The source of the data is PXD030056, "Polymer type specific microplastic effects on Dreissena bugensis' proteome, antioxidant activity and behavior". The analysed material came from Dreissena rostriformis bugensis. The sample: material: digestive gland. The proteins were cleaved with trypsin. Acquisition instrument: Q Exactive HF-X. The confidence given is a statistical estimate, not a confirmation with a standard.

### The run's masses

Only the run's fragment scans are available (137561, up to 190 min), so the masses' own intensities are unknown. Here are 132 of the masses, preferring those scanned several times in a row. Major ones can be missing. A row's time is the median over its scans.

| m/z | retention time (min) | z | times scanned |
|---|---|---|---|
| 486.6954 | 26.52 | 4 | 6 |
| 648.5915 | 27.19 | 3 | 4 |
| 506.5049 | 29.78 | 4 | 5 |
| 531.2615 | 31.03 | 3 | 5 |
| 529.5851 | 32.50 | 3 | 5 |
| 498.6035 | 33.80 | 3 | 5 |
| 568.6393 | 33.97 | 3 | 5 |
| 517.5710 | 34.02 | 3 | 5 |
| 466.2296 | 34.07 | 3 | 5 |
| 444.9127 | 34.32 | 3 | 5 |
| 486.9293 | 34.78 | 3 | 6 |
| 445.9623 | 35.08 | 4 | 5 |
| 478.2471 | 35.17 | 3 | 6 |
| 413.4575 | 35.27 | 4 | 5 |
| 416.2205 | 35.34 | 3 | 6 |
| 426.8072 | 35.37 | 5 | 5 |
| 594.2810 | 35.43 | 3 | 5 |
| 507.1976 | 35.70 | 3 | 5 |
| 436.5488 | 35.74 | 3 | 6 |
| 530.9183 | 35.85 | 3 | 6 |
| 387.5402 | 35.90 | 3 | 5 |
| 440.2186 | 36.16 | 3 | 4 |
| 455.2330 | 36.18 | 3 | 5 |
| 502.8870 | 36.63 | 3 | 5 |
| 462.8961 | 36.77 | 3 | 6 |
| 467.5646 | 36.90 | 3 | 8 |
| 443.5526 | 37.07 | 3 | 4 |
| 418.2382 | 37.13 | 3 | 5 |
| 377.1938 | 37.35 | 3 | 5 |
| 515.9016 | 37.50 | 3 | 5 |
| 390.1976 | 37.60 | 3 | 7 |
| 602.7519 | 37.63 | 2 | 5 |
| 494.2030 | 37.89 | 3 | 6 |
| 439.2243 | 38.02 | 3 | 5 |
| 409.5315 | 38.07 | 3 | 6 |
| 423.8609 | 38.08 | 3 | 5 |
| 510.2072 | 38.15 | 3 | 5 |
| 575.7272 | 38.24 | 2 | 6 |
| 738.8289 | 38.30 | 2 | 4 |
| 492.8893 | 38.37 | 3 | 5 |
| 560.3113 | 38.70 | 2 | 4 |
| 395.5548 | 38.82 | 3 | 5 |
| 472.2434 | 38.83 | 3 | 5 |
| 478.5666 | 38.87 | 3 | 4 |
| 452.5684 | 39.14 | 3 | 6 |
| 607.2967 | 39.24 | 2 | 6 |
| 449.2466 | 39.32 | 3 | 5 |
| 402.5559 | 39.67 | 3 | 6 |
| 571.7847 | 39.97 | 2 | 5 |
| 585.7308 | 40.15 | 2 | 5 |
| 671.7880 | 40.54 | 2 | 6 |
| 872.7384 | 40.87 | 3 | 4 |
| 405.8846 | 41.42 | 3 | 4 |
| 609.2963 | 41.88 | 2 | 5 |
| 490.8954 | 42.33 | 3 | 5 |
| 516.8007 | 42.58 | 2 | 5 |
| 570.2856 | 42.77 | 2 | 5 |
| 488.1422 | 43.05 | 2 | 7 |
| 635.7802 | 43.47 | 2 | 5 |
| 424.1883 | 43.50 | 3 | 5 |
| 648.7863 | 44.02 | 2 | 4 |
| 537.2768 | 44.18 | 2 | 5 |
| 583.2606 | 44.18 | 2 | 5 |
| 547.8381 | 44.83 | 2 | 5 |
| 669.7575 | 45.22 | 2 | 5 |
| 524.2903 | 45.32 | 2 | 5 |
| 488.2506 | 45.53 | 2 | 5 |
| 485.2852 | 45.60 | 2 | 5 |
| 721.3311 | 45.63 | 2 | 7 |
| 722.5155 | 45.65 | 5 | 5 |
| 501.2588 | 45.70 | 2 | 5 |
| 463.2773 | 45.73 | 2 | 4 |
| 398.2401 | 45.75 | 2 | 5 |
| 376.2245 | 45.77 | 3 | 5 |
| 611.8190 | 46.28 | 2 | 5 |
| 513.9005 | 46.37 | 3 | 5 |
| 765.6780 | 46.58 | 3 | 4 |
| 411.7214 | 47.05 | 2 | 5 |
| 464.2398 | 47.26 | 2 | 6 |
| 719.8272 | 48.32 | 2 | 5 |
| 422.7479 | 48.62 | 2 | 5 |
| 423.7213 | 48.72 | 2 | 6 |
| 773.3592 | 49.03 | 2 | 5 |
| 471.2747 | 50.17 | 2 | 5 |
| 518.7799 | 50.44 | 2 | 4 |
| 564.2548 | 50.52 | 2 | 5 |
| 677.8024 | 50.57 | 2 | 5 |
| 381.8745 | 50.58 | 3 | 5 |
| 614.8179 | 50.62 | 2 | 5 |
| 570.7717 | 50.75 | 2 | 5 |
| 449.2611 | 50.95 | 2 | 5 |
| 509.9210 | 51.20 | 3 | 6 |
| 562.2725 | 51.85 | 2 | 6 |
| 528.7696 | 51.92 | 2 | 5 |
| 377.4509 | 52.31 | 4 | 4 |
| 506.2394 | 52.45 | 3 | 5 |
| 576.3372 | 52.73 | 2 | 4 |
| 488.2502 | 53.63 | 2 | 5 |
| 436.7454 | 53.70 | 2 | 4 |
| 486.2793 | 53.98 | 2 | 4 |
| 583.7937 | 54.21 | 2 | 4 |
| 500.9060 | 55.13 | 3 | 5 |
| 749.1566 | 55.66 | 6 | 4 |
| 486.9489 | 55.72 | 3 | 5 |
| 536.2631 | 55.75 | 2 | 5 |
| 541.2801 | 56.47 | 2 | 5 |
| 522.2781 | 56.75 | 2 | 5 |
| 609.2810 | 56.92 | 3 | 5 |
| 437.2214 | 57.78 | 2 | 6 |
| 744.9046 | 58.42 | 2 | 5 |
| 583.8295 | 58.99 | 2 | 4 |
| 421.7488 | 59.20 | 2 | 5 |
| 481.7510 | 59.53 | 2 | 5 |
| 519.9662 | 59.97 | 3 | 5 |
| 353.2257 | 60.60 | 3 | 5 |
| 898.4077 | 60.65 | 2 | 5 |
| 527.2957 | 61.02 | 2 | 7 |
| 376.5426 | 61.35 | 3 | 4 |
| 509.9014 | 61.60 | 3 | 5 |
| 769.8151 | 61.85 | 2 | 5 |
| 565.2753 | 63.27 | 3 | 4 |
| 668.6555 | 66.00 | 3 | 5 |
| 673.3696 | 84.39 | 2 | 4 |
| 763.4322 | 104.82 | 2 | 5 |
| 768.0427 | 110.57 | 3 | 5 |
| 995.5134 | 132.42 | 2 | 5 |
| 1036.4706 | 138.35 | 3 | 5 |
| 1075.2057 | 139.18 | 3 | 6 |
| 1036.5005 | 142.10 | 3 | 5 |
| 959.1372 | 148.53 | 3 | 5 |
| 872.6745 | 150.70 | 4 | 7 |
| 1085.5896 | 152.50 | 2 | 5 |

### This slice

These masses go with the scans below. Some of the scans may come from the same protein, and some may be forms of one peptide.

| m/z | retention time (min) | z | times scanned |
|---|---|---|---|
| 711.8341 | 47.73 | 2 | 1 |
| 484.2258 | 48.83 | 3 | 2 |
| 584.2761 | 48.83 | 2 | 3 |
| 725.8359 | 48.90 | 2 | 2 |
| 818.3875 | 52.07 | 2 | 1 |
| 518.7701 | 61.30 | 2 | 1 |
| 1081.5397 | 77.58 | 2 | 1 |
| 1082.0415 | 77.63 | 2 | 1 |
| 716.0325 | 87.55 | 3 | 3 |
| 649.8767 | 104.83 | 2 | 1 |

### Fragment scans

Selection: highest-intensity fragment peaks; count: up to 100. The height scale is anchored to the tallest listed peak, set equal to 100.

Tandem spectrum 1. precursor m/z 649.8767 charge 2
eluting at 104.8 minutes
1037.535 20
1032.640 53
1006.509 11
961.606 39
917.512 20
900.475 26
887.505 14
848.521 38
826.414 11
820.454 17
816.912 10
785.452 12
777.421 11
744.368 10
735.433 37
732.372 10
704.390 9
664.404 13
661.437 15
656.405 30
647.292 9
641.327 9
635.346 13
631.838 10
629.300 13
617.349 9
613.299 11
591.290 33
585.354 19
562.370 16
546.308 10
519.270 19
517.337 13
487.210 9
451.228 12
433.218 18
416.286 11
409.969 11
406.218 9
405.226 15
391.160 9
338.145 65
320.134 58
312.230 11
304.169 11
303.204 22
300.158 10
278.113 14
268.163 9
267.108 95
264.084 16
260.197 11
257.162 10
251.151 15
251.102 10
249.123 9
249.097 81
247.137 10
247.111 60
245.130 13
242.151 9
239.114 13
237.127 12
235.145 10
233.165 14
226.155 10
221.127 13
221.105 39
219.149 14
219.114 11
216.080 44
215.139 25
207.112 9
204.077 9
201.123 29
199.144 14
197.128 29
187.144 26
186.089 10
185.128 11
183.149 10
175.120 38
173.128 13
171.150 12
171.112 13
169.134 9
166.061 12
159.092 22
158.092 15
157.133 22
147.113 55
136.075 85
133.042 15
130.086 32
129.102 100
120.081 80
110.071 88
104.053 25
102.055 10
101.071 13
Fragment ions: 147.113: y1 +K, 303.204: y3 +GV, 416.286: y4 +L, 517.337: y5 +T, 664.404: y6 +F, 735.433: y7 +A, 848.521: y8 +L, 961.606: y9 +L, 1032.640: y10 +A, 585.354: y11^2 +H, 267.108: b2 +EH, 338.145: b3 +A, 451.228: b4 +L, 635.346: b6 +LA, 129.102: y1-H2O, 130.086: y1-NH3, 249.097: b2-H2O, 320.134: b3-H2O, 433.218: b4-H2O, 546.308: b5-H2O, 102.055: a1, 239.114: a2, 110.071: imm(H), 120.081: imm(F)
Likeliest peptide: EHALLAFTLGVK
Assignment confidence: 99%
Alternative assignments: nothing close
From: Elongation factor 1-alpha (DPMN_070061, A0A9D3Z4Q3, Dreissena polymorpha)

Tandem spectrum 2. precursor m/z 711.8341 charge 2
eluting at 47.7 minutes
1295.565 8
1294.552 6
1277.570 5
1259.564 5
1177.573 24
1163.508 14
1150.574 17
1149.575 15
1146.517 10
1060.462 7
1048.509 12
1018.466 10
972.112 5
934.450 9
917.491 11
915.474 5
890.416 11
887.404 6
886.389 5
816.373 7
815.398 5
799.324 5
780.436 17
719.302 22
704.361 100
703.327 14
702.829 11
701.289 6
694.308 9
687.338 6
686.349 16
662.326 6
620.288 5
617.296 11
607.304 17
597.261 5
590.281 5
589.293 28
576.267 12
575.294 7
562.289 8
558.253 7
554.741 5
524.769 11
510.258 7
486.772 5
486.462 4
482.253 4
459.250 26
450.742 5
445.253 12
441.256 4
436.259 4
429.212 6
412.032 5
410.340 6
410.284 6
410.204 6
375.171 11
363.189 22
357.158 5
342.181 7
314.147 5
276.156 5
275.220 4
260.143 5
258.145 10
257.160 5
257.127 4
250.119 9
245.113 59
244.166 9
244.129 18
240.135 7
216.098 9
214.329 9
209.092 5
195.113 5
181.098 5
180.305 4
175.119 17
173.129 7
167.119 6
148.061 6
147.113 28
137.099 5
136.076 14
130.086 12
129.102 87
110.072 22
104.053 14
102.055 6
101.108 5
Fragment ions: 147.113: y1 +K, 276.156: y2 +E, 363.189: y3 +S, 510.258: y4 +F, 607.304: y5 +P, 704.361: y6 +P, 934.450: y8 +TE, 1048.509: y9 +N, 1163.508: y10 +D, 1294.552: y11 +M, 260.143: b2 +KM, 375.171: b3 +D, 719.302: b6 +NTE, 1060.462: b9 +PPF, 129.102: y1-H2O, 130.086: y1-NH3, 258.145: y2-H2O, 589.293: y5-H2O, 590.281: y5-NH3, 686.349: y6-H2O, 687.338: y6-NH3, 815.398: y7-H2O, 816.373: y7-NH3, 1146.517: y10-NH3, 357.158: b3-H2O, 701.289: b6-H2O, 799.324: b7-NH3, 101.108: a1, 702.829: parent-H2O^2, 703.327: parent-NH3^2, 342.181: internal-PPF, 429.212: internal-PPFS, 558.253: internal-PPFSE, 102.055: imm(E), 104.053: imm(M), 1295.565: y11 isotope
Likeliest peptide: KMDNTEPPFSEK
Assignment confidence: 99%
Alternative assignments: nothing close
From: Elongation factor 1-alpha (DPMN_070061, A0A9D3Z4Q3, Dreissena polymorpha)

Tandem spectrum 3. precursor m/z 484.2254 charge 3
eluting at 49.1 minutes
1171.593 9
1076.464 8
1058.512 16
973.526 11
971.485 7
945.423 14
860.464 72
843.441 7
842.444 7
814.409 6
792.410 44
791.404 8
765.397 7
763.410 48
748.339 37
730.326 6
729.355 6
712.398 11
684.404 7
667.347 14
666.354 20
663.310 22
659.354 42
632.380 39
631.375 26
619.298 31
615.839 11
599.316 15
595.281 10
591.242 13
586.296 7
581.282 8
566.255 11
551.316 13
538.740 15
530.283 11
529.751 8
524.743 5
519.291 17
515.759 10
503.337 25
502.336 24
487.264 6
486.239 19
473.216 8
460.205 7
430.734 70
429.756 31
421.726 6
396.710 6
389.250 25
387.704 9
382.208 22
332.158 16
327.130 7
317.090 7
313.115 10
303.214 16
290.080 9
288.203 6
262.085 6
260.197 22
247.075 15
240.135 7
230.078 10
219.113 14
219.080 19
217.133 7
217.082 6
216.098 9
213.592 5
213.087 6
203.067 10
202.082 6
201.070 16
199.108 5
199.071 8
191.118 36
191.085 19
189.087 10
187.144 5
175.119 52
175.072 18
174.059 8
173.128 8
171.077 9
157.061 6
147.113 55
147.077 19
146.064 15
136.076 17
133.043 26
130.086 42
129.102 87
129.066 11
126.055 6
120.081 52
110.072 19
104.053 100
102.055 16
Fragment ions: 175.119: y1 +R, 303.214: y2 +K, 519.291: y4 +SE, 666.354: y5 +F, 763.410: y6 +P, 382.208: y6^2, 860.464: y7 +P, 430.734: y7^2, 247.075: b2 +MD, 842.444: y7-H2O, 843.441: y7-NH3, 421.726: y7-H2O^2, 219.080: a2, 332.158: internal-PFS, 102.055: imm(E), 104.053: imm(M), 120.081: imm(F)
Likeliest peptide: MDNTEPPFSEKR
Assignment confidence: 99%
Alternative assignments: nothing close
From: Elongation factor 1-alpha (DPMN_070061, A0A9D3Z4Q3, Dreissena polymorpha)

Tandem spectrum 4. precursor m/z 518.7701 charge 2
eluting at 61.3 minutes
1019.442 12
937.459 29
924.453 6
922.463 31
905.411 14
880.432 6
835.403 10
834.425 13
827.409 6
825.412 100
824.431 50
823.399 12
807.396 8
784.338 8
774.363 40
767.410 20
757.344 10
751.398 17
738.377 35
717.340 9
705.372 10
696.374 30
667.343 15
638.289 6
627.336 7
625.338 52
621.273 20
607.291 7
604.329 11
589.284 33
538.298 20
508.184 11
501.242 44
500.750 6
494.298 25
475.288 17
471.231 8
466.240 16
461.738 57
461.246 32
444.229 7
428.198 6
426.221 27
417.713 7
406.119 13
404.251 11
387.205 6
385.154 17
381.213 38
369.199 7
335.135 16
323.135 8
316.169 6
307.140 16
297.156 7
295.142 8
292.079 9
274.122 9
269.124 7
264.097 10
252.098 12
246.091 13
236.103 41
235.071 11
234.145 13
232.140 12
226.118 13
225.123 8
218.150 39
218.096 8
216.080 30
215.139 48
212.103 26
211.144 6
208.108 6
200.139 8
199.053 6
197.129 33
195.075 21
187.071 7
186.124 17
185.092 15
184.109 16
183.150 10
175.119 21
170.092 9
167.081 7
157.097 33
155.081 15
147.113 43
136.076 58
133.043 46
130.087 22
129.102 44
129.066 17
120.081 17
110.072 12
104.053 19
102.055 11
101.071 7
Fragment ions: 147.113: y1 +K, 234.145: y2 +S, 404.251: y4 +GI, 475.288: y5 +A, 604.329: y6 +E, 751.398: y7 +F, 937.459: y9 +GE, 157.097: b2 +VG, 130.087: y1-NH3, 129.102: a2, 102.055: imm(E), 120.081: imm(F)
Likeliest peptide: VGEFEAGISK
Assignment confidence: 90%
Alternative assignments: nothing close
From: Elongation factor 1-alpha (DPMN_070061, A0A9D3Z4Q3, Dreissena polymorpha)

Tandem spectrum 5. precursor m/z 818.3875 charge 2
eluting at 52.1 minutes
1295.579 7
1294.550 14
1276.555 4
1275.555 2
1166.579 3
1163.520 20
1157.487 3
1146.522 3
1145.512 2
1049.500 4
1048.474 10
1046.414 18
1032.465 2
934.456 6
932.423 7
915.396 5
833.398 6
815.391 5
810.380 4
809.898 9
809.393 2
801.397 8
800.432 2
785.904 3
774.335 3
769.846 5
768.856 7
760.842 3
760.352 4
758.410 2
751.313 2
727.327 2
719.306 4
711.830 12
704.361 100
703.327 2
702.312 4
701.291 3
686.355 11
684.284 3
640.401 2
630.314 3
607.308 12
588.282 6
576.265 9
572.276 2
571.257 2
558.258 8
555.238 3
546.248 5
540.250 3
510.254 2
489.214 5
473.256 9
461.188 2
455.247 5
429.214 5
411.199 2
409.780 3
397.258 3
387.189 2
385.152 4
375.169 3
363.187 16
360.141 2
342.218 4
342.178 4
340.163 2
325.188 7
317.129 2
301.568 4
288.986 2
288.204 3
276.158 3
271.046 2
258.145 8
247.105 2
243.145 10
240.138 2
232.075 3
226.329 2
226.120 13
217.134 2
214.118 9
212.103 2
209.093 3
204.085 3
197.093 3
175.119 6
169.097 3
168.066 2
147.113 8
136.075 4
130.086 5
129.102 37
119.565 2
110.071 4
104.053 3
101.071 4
Relative to scan 2, the neutral mass is about 213.11 Da heavier. Shared peaks include that scan's y2, y3, y4, y5, y6, y8, y10 and y11. Moved by the same mass: that scan's b2 to 473.256 (b4 here), b3 to 588.282 (b5 here), b6 to 932.423 (b8 here).
Fragment ions: 147.113: y1 +K, 276.158: y2 +E, 363.187: y3 +S, 510.254: y4 +F, 607.308: y5 +P, 704.361: y6 +P, 833.398: y7 +E, 934.456: y8 +T, 1048.474: y9 +N, 1163.520: y10 +D, 1294.550: y11 +M, 711.830: y12^2 +K, 768.856: y13^2 +N, 214.118: b2 +VN, 342.218: b3 +K, 473.256: b4 +M, 588.282: b5 +D, 702.312: b6 +N, 932.423: b8 +TE, 129.102: y1-H2O, 130.086: y1-NH3, 258.145: y2-H2O, 686.355: y6-H2O, 815.391: y7-H2O, 1145.512: y10-H2O, 1276.555: y11-H2O, 703.327: y12-NH3^2, 760.352: y13-NH3^2, 197.093: b2-NH3, 325.188: b3-NH3, 455.247: b4-H2O, 571.257: b5-NH3, 915.396: b8-NH3, 809.393: parent-H2O^2, 243.145: internal-NK, 342.178: internal-PPF, 375.169: internal-KMD, 429.214: internal-PPFS, 489.214: internal-NKMD, 558.258: internal-PPFSE, 104.053: imm(M), 1146.522: y10-H2O isotope
Likeliest peptide: VNKMDNTEPPFSEK
Assignment confidence: 99%
Alternative assignments: nothing close
From: Elongation factor 1-alpha (DPMN_070061, A0A9D3Z4Q3, Dreissena polymorpha)

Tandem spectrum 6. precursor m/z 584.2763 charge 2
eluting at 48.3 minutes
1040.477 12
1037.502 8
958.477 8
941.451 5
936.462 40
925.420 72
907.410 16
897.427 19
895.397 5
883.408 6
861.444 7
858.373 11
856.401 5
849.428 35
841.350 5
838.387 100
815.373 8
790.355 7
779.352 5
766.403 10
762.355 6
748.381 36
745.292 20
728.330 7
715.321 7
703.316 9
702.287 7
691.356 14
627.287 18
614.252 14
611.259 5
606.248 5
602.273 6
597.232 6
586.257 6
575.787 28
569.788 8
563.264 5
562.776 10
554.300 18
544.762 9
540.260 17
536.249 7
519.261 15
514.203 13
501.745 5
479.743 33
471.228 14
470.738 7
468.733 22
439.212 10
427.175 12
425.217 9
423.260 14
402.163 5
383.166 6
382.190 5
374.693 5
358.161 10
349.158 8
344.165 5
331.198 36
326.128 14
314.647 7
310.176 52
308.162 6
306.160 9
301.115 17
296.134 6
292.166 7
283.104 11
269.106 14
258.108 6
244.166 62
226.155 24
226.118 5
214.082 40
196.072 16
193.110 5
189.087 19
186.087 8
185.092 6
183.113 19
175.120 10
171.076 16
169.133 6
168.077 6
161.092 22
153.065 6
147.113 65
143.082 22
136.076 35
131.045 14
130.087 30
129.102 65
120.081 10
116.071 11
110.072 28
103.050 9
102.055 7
Fragment ions: 147.113: y1 +K, 310.176: y2 +Y, 423.260: y3 +I, 554.300: y4 +M, 691.356: y5 +H, 748.381: y6 +G, 374.693: y6^2, 849.428: y7 +T, 425.217: y7^2, 936.462: y8 +S, 468.733: y8^2, 1037.502: y9 +T, 519.261: y9^2, 131.045: b1 +[Carbamyl]-S, 614.252: b6, 745.292: b7 +M, 858.373: b8 +I, 129.102: y1-H2O, 130.087: y1-NH3, 292.166: y2-H2O, 214.082: b2-H2O, 301.115: b3-H2O, 402.163: b4-H2O, 103.050: a1, 586.257: a6, 296.134: internal-TGH, 326.128: internal-GHM, 382.190: internal-HMI, 383.166: internal-STGH, 427.175: internal-TGHM, 439.212: internal-GHMI, 110.072: imm(H), 136.076: imm(Y)
Likeliest peptide: [Carbamyl]-STSTGHMIYK
Assignment confidence: 90%
Alternative assignments: nothing close
From: Elongation factor 1-alpha (DPMN_070061, A0A9D3Z4Q3, Dreissena polymorpha)

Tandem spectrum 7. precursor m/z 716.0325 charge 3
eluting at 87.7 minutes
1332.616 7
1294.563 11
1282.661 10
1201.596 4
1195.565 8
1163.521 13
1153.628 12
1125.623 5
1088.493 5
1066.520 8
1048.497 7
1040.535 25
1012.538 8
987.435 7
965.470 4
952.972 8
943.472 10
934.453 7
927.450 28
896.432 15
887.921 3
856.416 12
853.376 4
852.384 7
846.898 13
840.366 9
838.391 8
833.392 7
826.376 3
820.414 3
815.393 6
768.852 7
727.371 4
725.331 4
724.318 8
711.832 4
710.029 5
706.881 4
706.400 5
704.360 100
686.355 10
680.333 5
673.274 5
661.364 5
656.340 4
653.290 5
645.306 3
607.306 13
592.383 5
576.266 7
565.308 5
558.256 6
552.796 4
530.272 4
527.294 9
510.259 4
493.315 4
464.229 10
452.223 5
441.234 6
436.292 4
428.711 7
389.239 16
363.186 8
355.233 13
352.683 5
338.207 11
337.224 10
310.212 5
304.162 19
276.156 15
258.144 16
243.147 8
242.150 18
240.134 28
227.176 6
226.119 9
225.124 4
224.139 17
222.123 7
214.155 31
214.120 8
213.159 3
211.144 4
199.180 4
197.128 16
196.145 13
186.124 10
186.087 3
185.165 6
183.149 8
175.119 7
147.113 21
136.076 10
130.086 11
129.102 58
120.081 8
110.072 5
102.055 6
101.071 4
Relative to scan 5, the neutral mass is about 510.32 Da heavier. Recurring here: that scan's y5, y6, y8, y9, y10, y11, y12^2 and y13^2.
Fragment ions: 147.113: y1 +K, 276.156: y2 +E, 363.186: y3 +S, 510.259: y4 +F, 607.306: y5 +P, 304.162: y5^2, 704.360: y6 +P, 352.683: y6^2, 934.453: y8 +TE, 1048.497: y9 +N, 1163.521: y10 +D, 1294.563: y11 +M, 711.832: y12^2 +K, 768.852: y13^2 +N, 846.898: y15^2 +GV, 896.432: y16^2 +V, 952.972: y17^2 +I, 242.150: b2 +QL, 355.233: b3 +I, 129.102: y1-H2O, 130.086: y1-NH3, 258.144: y2-H2O, 686.355: y6-H2O, 815.393: y7-H2O, 838.391: y15-NH3^2, 887.921: y16-NH3^2, 224.139: b2-H2O, 225.124: b2-NH3, 337.224: b3-H2O, 338.207: b3-NH3, 436.292: b4-H2O, 493.315: b5-H2O, 592.383: b6-H2O, 927.450: b17-NH3^2, 101.071: a1, 214.155: a2, 710.029: parent-H2O^3, 185.165: internal-IV-CO, 186.124: internal-VN-CO, 199.180: internal-LI-CO, 213.159: internal-IV, 214.120: internal-VN, 227.176: internal-LI, 243.147: internal-NK, 558.256: internal-PPFSE, 102.055: imm(E), 120.081: imm(F)
Likeliest peptide: QLIVGVNKMDNTEPPFSEK
Assignment confidence: 99%
Alternative assignments: nothing close
From: Elongation factor 1-alpha (DPMN_070061, A0A9D3Z4Q3, Dreissena polymorpha)

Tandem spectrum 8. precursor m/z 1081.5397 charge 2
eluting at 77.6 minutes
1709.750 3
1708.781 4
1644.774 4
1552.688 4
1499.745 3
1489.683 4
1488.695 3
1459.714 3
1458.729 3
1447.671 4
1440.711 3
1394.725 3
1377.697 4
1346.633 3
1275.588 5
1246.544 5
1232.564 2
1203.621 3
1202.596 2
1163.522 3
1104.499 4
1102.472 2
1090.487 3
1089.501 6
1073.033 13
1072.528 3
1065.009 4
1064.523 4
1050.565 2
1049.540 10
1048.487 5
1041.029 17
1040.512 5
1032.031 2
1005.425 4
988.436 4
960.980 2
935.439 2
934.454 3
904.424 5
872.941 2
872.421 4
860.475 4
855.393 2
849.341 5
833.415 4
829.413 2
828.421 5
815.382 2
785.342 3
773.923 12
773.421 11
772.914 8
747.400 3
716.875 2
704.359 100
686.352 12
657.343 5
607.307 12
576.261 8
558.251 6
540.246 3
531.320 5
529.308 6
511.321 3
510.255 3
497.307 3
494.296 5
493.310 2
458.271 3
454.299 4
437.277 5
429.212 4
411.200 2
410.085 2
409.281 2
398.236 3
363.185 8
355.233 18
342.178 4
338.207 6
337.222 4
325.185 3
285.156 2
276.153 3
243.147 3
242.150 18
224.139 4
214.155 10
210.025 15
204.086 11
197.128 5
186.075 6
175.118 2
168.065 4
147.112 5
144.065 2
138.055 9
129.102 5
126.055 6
Against scan 7, the neutral mass is about 15.99 Da heavier. Shared peaks include that scan's y2, y3, y4, y5, y6, y8, y9 and y10. Moved by the same mass, divided by the ion's charge: scan 7's y16^2 to 904.424, y17^2 to 960.980.
Fragment ions: 147.112: y1 +K, 276.153: y2 +E, 363.185: y3 +S, 510.255: y4 +F, 607.307: y5 +P, 704.359: y6 +P, 833.415: y7 +E, 934.454: y8 +T, 1048.487: y9 +N, 1163.522: y10 +D, 1552.688: y13 +NKM[Oxidation], 1708.781: y15 +GV, 904.424: y16^2 +V, 960.980: y17^2 +I, 242.150: b2 +QL, 355.233: b3 +I, 454.299: b4 +V, 511.321: b5 +G, 1458.729: b13, 129.102: y1-H2O, 686.352: y6-H2O, 815.382: y7-H2O, 1488.695: y13-CH4SO, 1644.774: y15-CH4SO, 224.139: b2-H2O, 337.222: b3-H2O, 338.207: b3-NH3, 437.277: b4-NH3, 493.310: b5-H2O, 494.296: b5-NH3, 1394.725: b13-CH4SO, 1440.711: b13-H2O, 935.439: b17-NH3^2, 214.155: a2, 1049.540: parent-CH4SO^2, 1072.528: parent-H2O^2, 1073.033: parent-NH3^2, 342.178: internal-PPF, 429.212: internal-PPFS, 558.251: internal-PPFSE
Likeliest peptide: QLIVGVNKM[Oxidation]DNTEPPFSEK
Assignment confidence: 99%
Alternative assignments: nothing close
From: Elongation factor 1-alpha (DPMN_070061, A0A9D3Z4Q3, Dreissena polymorpha)

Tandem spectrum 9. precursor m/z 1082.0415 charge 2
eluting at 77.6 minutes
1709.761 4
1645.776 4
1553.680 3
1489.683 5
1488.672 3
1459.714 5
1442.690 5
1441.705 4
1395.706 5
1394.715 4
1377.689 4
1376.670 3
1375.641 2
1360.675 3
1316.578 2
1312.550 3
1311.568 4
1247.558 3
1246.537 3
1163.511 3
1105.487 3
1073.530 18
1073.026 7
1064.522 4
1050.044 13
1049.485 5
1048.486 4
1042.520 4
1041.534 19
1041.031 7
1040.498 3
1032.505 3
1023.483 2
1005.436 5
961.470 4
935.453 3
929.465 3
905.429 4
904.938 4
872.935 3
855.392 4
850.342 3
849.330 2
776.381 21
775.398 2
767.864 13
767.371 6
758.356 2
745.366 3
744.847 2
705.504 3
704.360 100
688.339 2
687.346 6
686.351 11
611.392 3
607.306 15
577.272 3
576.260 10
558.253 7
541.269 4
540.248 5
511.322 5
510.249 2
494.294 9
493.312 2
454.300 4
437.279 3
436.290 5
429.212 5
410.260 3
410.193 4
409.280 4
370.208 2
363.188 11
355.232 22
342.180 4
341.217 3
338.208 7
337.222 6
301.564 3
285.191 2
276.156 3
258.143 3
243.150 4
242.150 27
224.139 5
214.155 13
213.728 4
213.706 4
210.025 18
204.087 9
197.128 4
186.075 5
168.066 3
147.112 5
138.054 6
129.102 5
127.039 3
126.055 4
Compared with scan 8, this peptide measures about 1.00 Da heavier. Shared peaks include that scan's y1, y2, y3, y4, y5, y6, y9 and y10. Shifted by that mass, divided by the ion's charge: that scan's b13 to 1459.714, y13 to 1553.680, y15 to 1709.761, y16^2 to 904.938, y17^2 to 961.470.
Fragment ions: 147.112: y1 +K, 276.156: y2 +E, 363.188: y3 +S, 510.249: y4 +F, 607.306: y5 +P, 704.360: y6 +P, 1048.486: y9 +NTE, 1163.511: y10 +D, 1553.680: y13 +N[Deamidated]KM[Oxidation], 1709.761: y15 +GV, 855.392: y15^2, 904.938: y16^2 +V, 961.470: y17^2 +I, 242.150: b2 +QL, 355.232: b3 +I, 454.300: b4 +V, 511.322: b5 +G, 1459.714: b13, 129.102: y1-H2O, 258.143: y2-H2O, 686.351: y6-H2O, 687.346: y6-NH3, 1489.683: y13-CH4SO, 1645.776: y15-CH4SO, 929.465: y17-CH4SO^2, 224.139: b2-H2O, 337.222: b3-H2O, 338.208: b3-NH3, 436.290: b4-H2O, 437.279: b4-NH3, 493.312: b5-H2O, 494.294: b5-NH3, 1395.706: b13-CH4SO, 1441.705: b13-H2O, 1442.690: b13-NH3, 935.453: b17-H2O^2, 214.155: a2, 1073.026: parent-H2O^2, 1073.530: parent-NH3^2, 342.180: internal-PPF, 429.212: internal-PPFS, 558.253: internal-PPFSE, 1049.485: y9 isotope
Likeliest peptide: QLIVGVN[Deamidated]KM[Oxidation]DNTEPPFSEK
Assignment confidence: 90%
Alternative assignments: QLIVGVNKM[Oxidation]DN[Deamidated]TEPPFSEK, probability 5%
The doubt is over which residue is modified.
From: Elongation factor 1-alpha (DPMN_070061, A0A9D3Z4Q3, Dreissena polymorpha)

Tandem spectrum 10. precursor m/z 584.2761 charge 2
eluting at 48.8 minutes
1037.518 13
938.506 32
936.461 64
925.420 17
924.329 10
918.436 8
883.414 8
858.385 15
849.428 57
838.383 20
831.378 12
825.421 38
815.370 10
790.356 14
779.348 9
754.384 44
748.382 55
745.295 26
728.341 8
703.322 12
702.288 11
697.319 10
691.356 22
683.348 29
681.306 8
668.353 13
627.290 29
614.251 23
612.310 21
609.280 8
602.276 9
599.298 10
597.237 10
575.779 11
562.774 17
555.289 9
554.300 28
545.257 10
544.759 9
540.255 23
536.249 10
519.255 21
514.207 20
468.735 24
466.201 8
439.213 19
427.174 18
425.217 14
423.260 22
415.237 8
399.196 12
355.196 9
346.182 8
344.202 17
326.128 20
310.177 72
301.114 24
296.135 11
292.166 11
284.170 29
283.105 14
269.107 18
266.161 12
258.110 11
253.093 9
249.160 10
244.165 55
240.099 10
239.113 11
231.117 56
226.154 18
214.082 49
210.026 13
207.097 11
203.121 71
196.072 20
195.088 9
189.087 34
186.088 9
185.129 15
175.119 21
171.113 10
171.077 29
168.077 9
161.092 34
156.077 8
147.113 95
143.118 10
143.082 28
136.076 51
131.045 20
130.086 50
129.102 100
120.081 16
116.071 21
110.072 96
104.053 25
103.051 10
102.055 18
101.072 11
Same precursor as scan 6. The peaks in common include scan 6's y5, y6, y7, y7^2, y8, y8^2, y9 and y9^2.
Fragment ions: 147.113: y1 +K, 310.177: y2 +Y, 423.260: y3 +I, 554.300: y4 +M, 691.356: y5 +H, 346.182: y5^2, 748.382: y6 +G, 849.428: y7 +T, 425.217: y7^2, 936.461: y8 +S, 468.735: y8^2, 1037.518: y9 +T, 519.255: y9^2, 131.045: b1 +[Carbamyl]-S, 614.251: b6, 745.295: b7 +M, 858.385: b8 +I, 129.102: y1-H2O, 130.086: y1-NH3, 292.166: y2-H2O, 214.082: b2-H2O, 301.114: b3-H2O, 103.051: a1, 296.135: internal-TGH, 326.128: internal-GHM, 427.174: internal-TGHM, 439.213: internal-GHMI, 545.257: internal-HMIY, 104.053: imm(M), 110.072: imm(H), 136.076: imm(Y)
Likeliest peptide: [Carbamyl]-STSTGHMIYK
Assignment confidence: 90%
Alternative assignments: nothing close
From: Elongation factor 1-alpha (DPMN_070061, A0A9D3Z4Q3, Dreissena polymorpha)

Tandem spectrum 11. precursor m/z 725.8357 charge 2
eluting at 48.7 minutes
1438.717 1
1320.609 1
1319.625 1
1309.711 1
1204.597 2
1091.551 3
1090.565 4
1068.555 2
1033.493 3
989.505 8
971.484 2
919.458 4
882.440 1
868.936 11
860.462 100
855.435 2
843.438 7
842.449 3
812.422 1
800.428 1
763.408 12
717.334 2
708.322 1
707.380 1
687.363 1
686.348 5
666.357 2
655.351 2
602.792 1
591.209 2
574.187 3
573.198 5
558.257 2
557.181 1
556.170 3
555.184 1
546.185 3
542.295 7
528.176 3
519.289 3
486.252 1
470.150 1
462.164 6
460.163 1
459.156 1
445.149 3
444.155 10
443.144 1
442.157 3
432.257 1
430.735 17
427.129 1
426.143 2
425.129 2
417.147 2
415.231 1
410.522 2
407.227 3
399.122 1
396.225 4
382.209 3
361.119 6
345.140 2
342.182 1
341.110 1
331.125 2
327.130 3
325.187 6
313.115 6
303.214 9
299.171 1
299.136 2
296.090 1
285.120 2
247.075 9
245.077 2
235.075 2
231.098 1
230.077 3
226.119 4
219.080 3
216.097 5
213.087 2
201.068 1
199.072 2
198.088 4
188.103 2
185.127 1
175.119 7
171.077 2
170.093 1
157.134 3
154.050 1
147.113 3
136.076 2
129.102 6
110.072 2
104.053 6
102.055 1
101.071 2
Same neutral mass as scan 3, at another charge and at about the same time. The peaks in common include scan 3's y1, y2, y4, y5, y6, y6^2, y7 and y7^2.
Fragment ions: 175.119: y1 +R, 303.214: y2 +K, 432.257: y3 +E, 519.289: y4 +S, 666.357: y5 +F, 763.408: y6 +P, 382.209: y6^2, 860.462: y7 +P, 430.735: y7^2, 989.505: y8 +E, 1204.597: y10 +NT, 1319.625: y11 +D, 247.075: b2 +MD, 361.119: b3 +N, 462.164: b4 +T, 591.209: b5 +E, 415.231: y3-NH3, 842.449: y7-H2O, 843.438: y7-NH3, 486.252: y8-H2O^2, 444.155: b4-H2O, 573.198: b5-H2O, 574.187: b5-NH3, 219.080: a2, 188.103: internal-NT-CO, 198.088: internal-NT-H2O, 213.087: internal-TE-H2O, 216.097: internal-NT, 230.077: internal-DN, 231.098: internal-TE, 313.115: internal-DNT-H2O, 327.130: internal-NTE-H2O, 331.125: internal-DNT, 342.182: internal-PPF, 345.140: internal-NTE, 558.257: internal-PPFSE, 686.348: internal-PPFSEK, 102.055: imm(E), 104.053: imm(M)
Likeliest peptide: MDNTEPPFSEKR
Assignment confidence: 99%
Alternative assignments: nothing close
From: Elongation factor 1-alpha (DPMN_070061, A0A9D3Z4Q3, Dreissena polymorpha)

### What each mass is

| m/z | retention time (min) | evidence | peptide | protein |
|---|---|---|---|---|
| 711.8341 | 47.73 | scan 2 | KMDNTEPPFSEK | Elongation factor 1-alpha (A0A9D3Z4Q3) |
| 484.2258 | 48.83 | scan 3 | MDNTEPPFSEKR | Elongation factor 1-alpha (A0A9D3Z4Q3) |
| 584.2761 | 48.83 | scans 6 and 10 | [Carbamyl]-STSTGHMIYK | Elongation factor 1-alpha (A0A9D3Z4Q3) |
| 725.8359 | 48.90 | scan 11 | MDNTEPPFSEKR | Elongation factor 1-alpha (A0A9D3Z4Q3) |
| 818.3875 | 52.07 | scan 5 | VNKMDNTEPPFSEK | Elongation factor 1-alpha (A0A9D3Z4Q3) |
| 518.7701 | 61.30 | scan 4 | VGEFEAGISK | Elongation factor 1-alpha (A0A9D3Z4Q3) |
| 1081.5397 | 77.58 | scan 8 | QLIVGVNKM[Oxidation]DNTEPPFSEK | Elongation factor 1-alpha (A0A9D3Z4Q3) |
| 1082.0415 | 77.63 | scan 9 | QLIVGVN[Deamidated]KM[Oxidation]DNTEPPFSEK (site uncertain) | Elongation factor 1-alpha (A0A9D3Z4Q3) |
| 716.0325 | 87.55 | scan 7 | QLIVGVNKMDNTEPPFSEK | Elongation factor 1-alpha (A0A9D3Z4Q3) |
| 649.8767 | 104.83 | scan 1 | EHALLAFTLGVK | Elongation factor 1-alpha (A0A9D3Z4Q3) |

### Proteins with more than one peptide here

- Scans 1, 2, 3, 4, 5, 6, 7, 8, 9, 10 and 11: 7 peptides of Elongation factor 1-alpha (DPMN_070061, A0A9D3Z4Q3, Dreissena polymorpha). These scans cover residues 21-30, 120-129 and 135-166 of its 459 residues.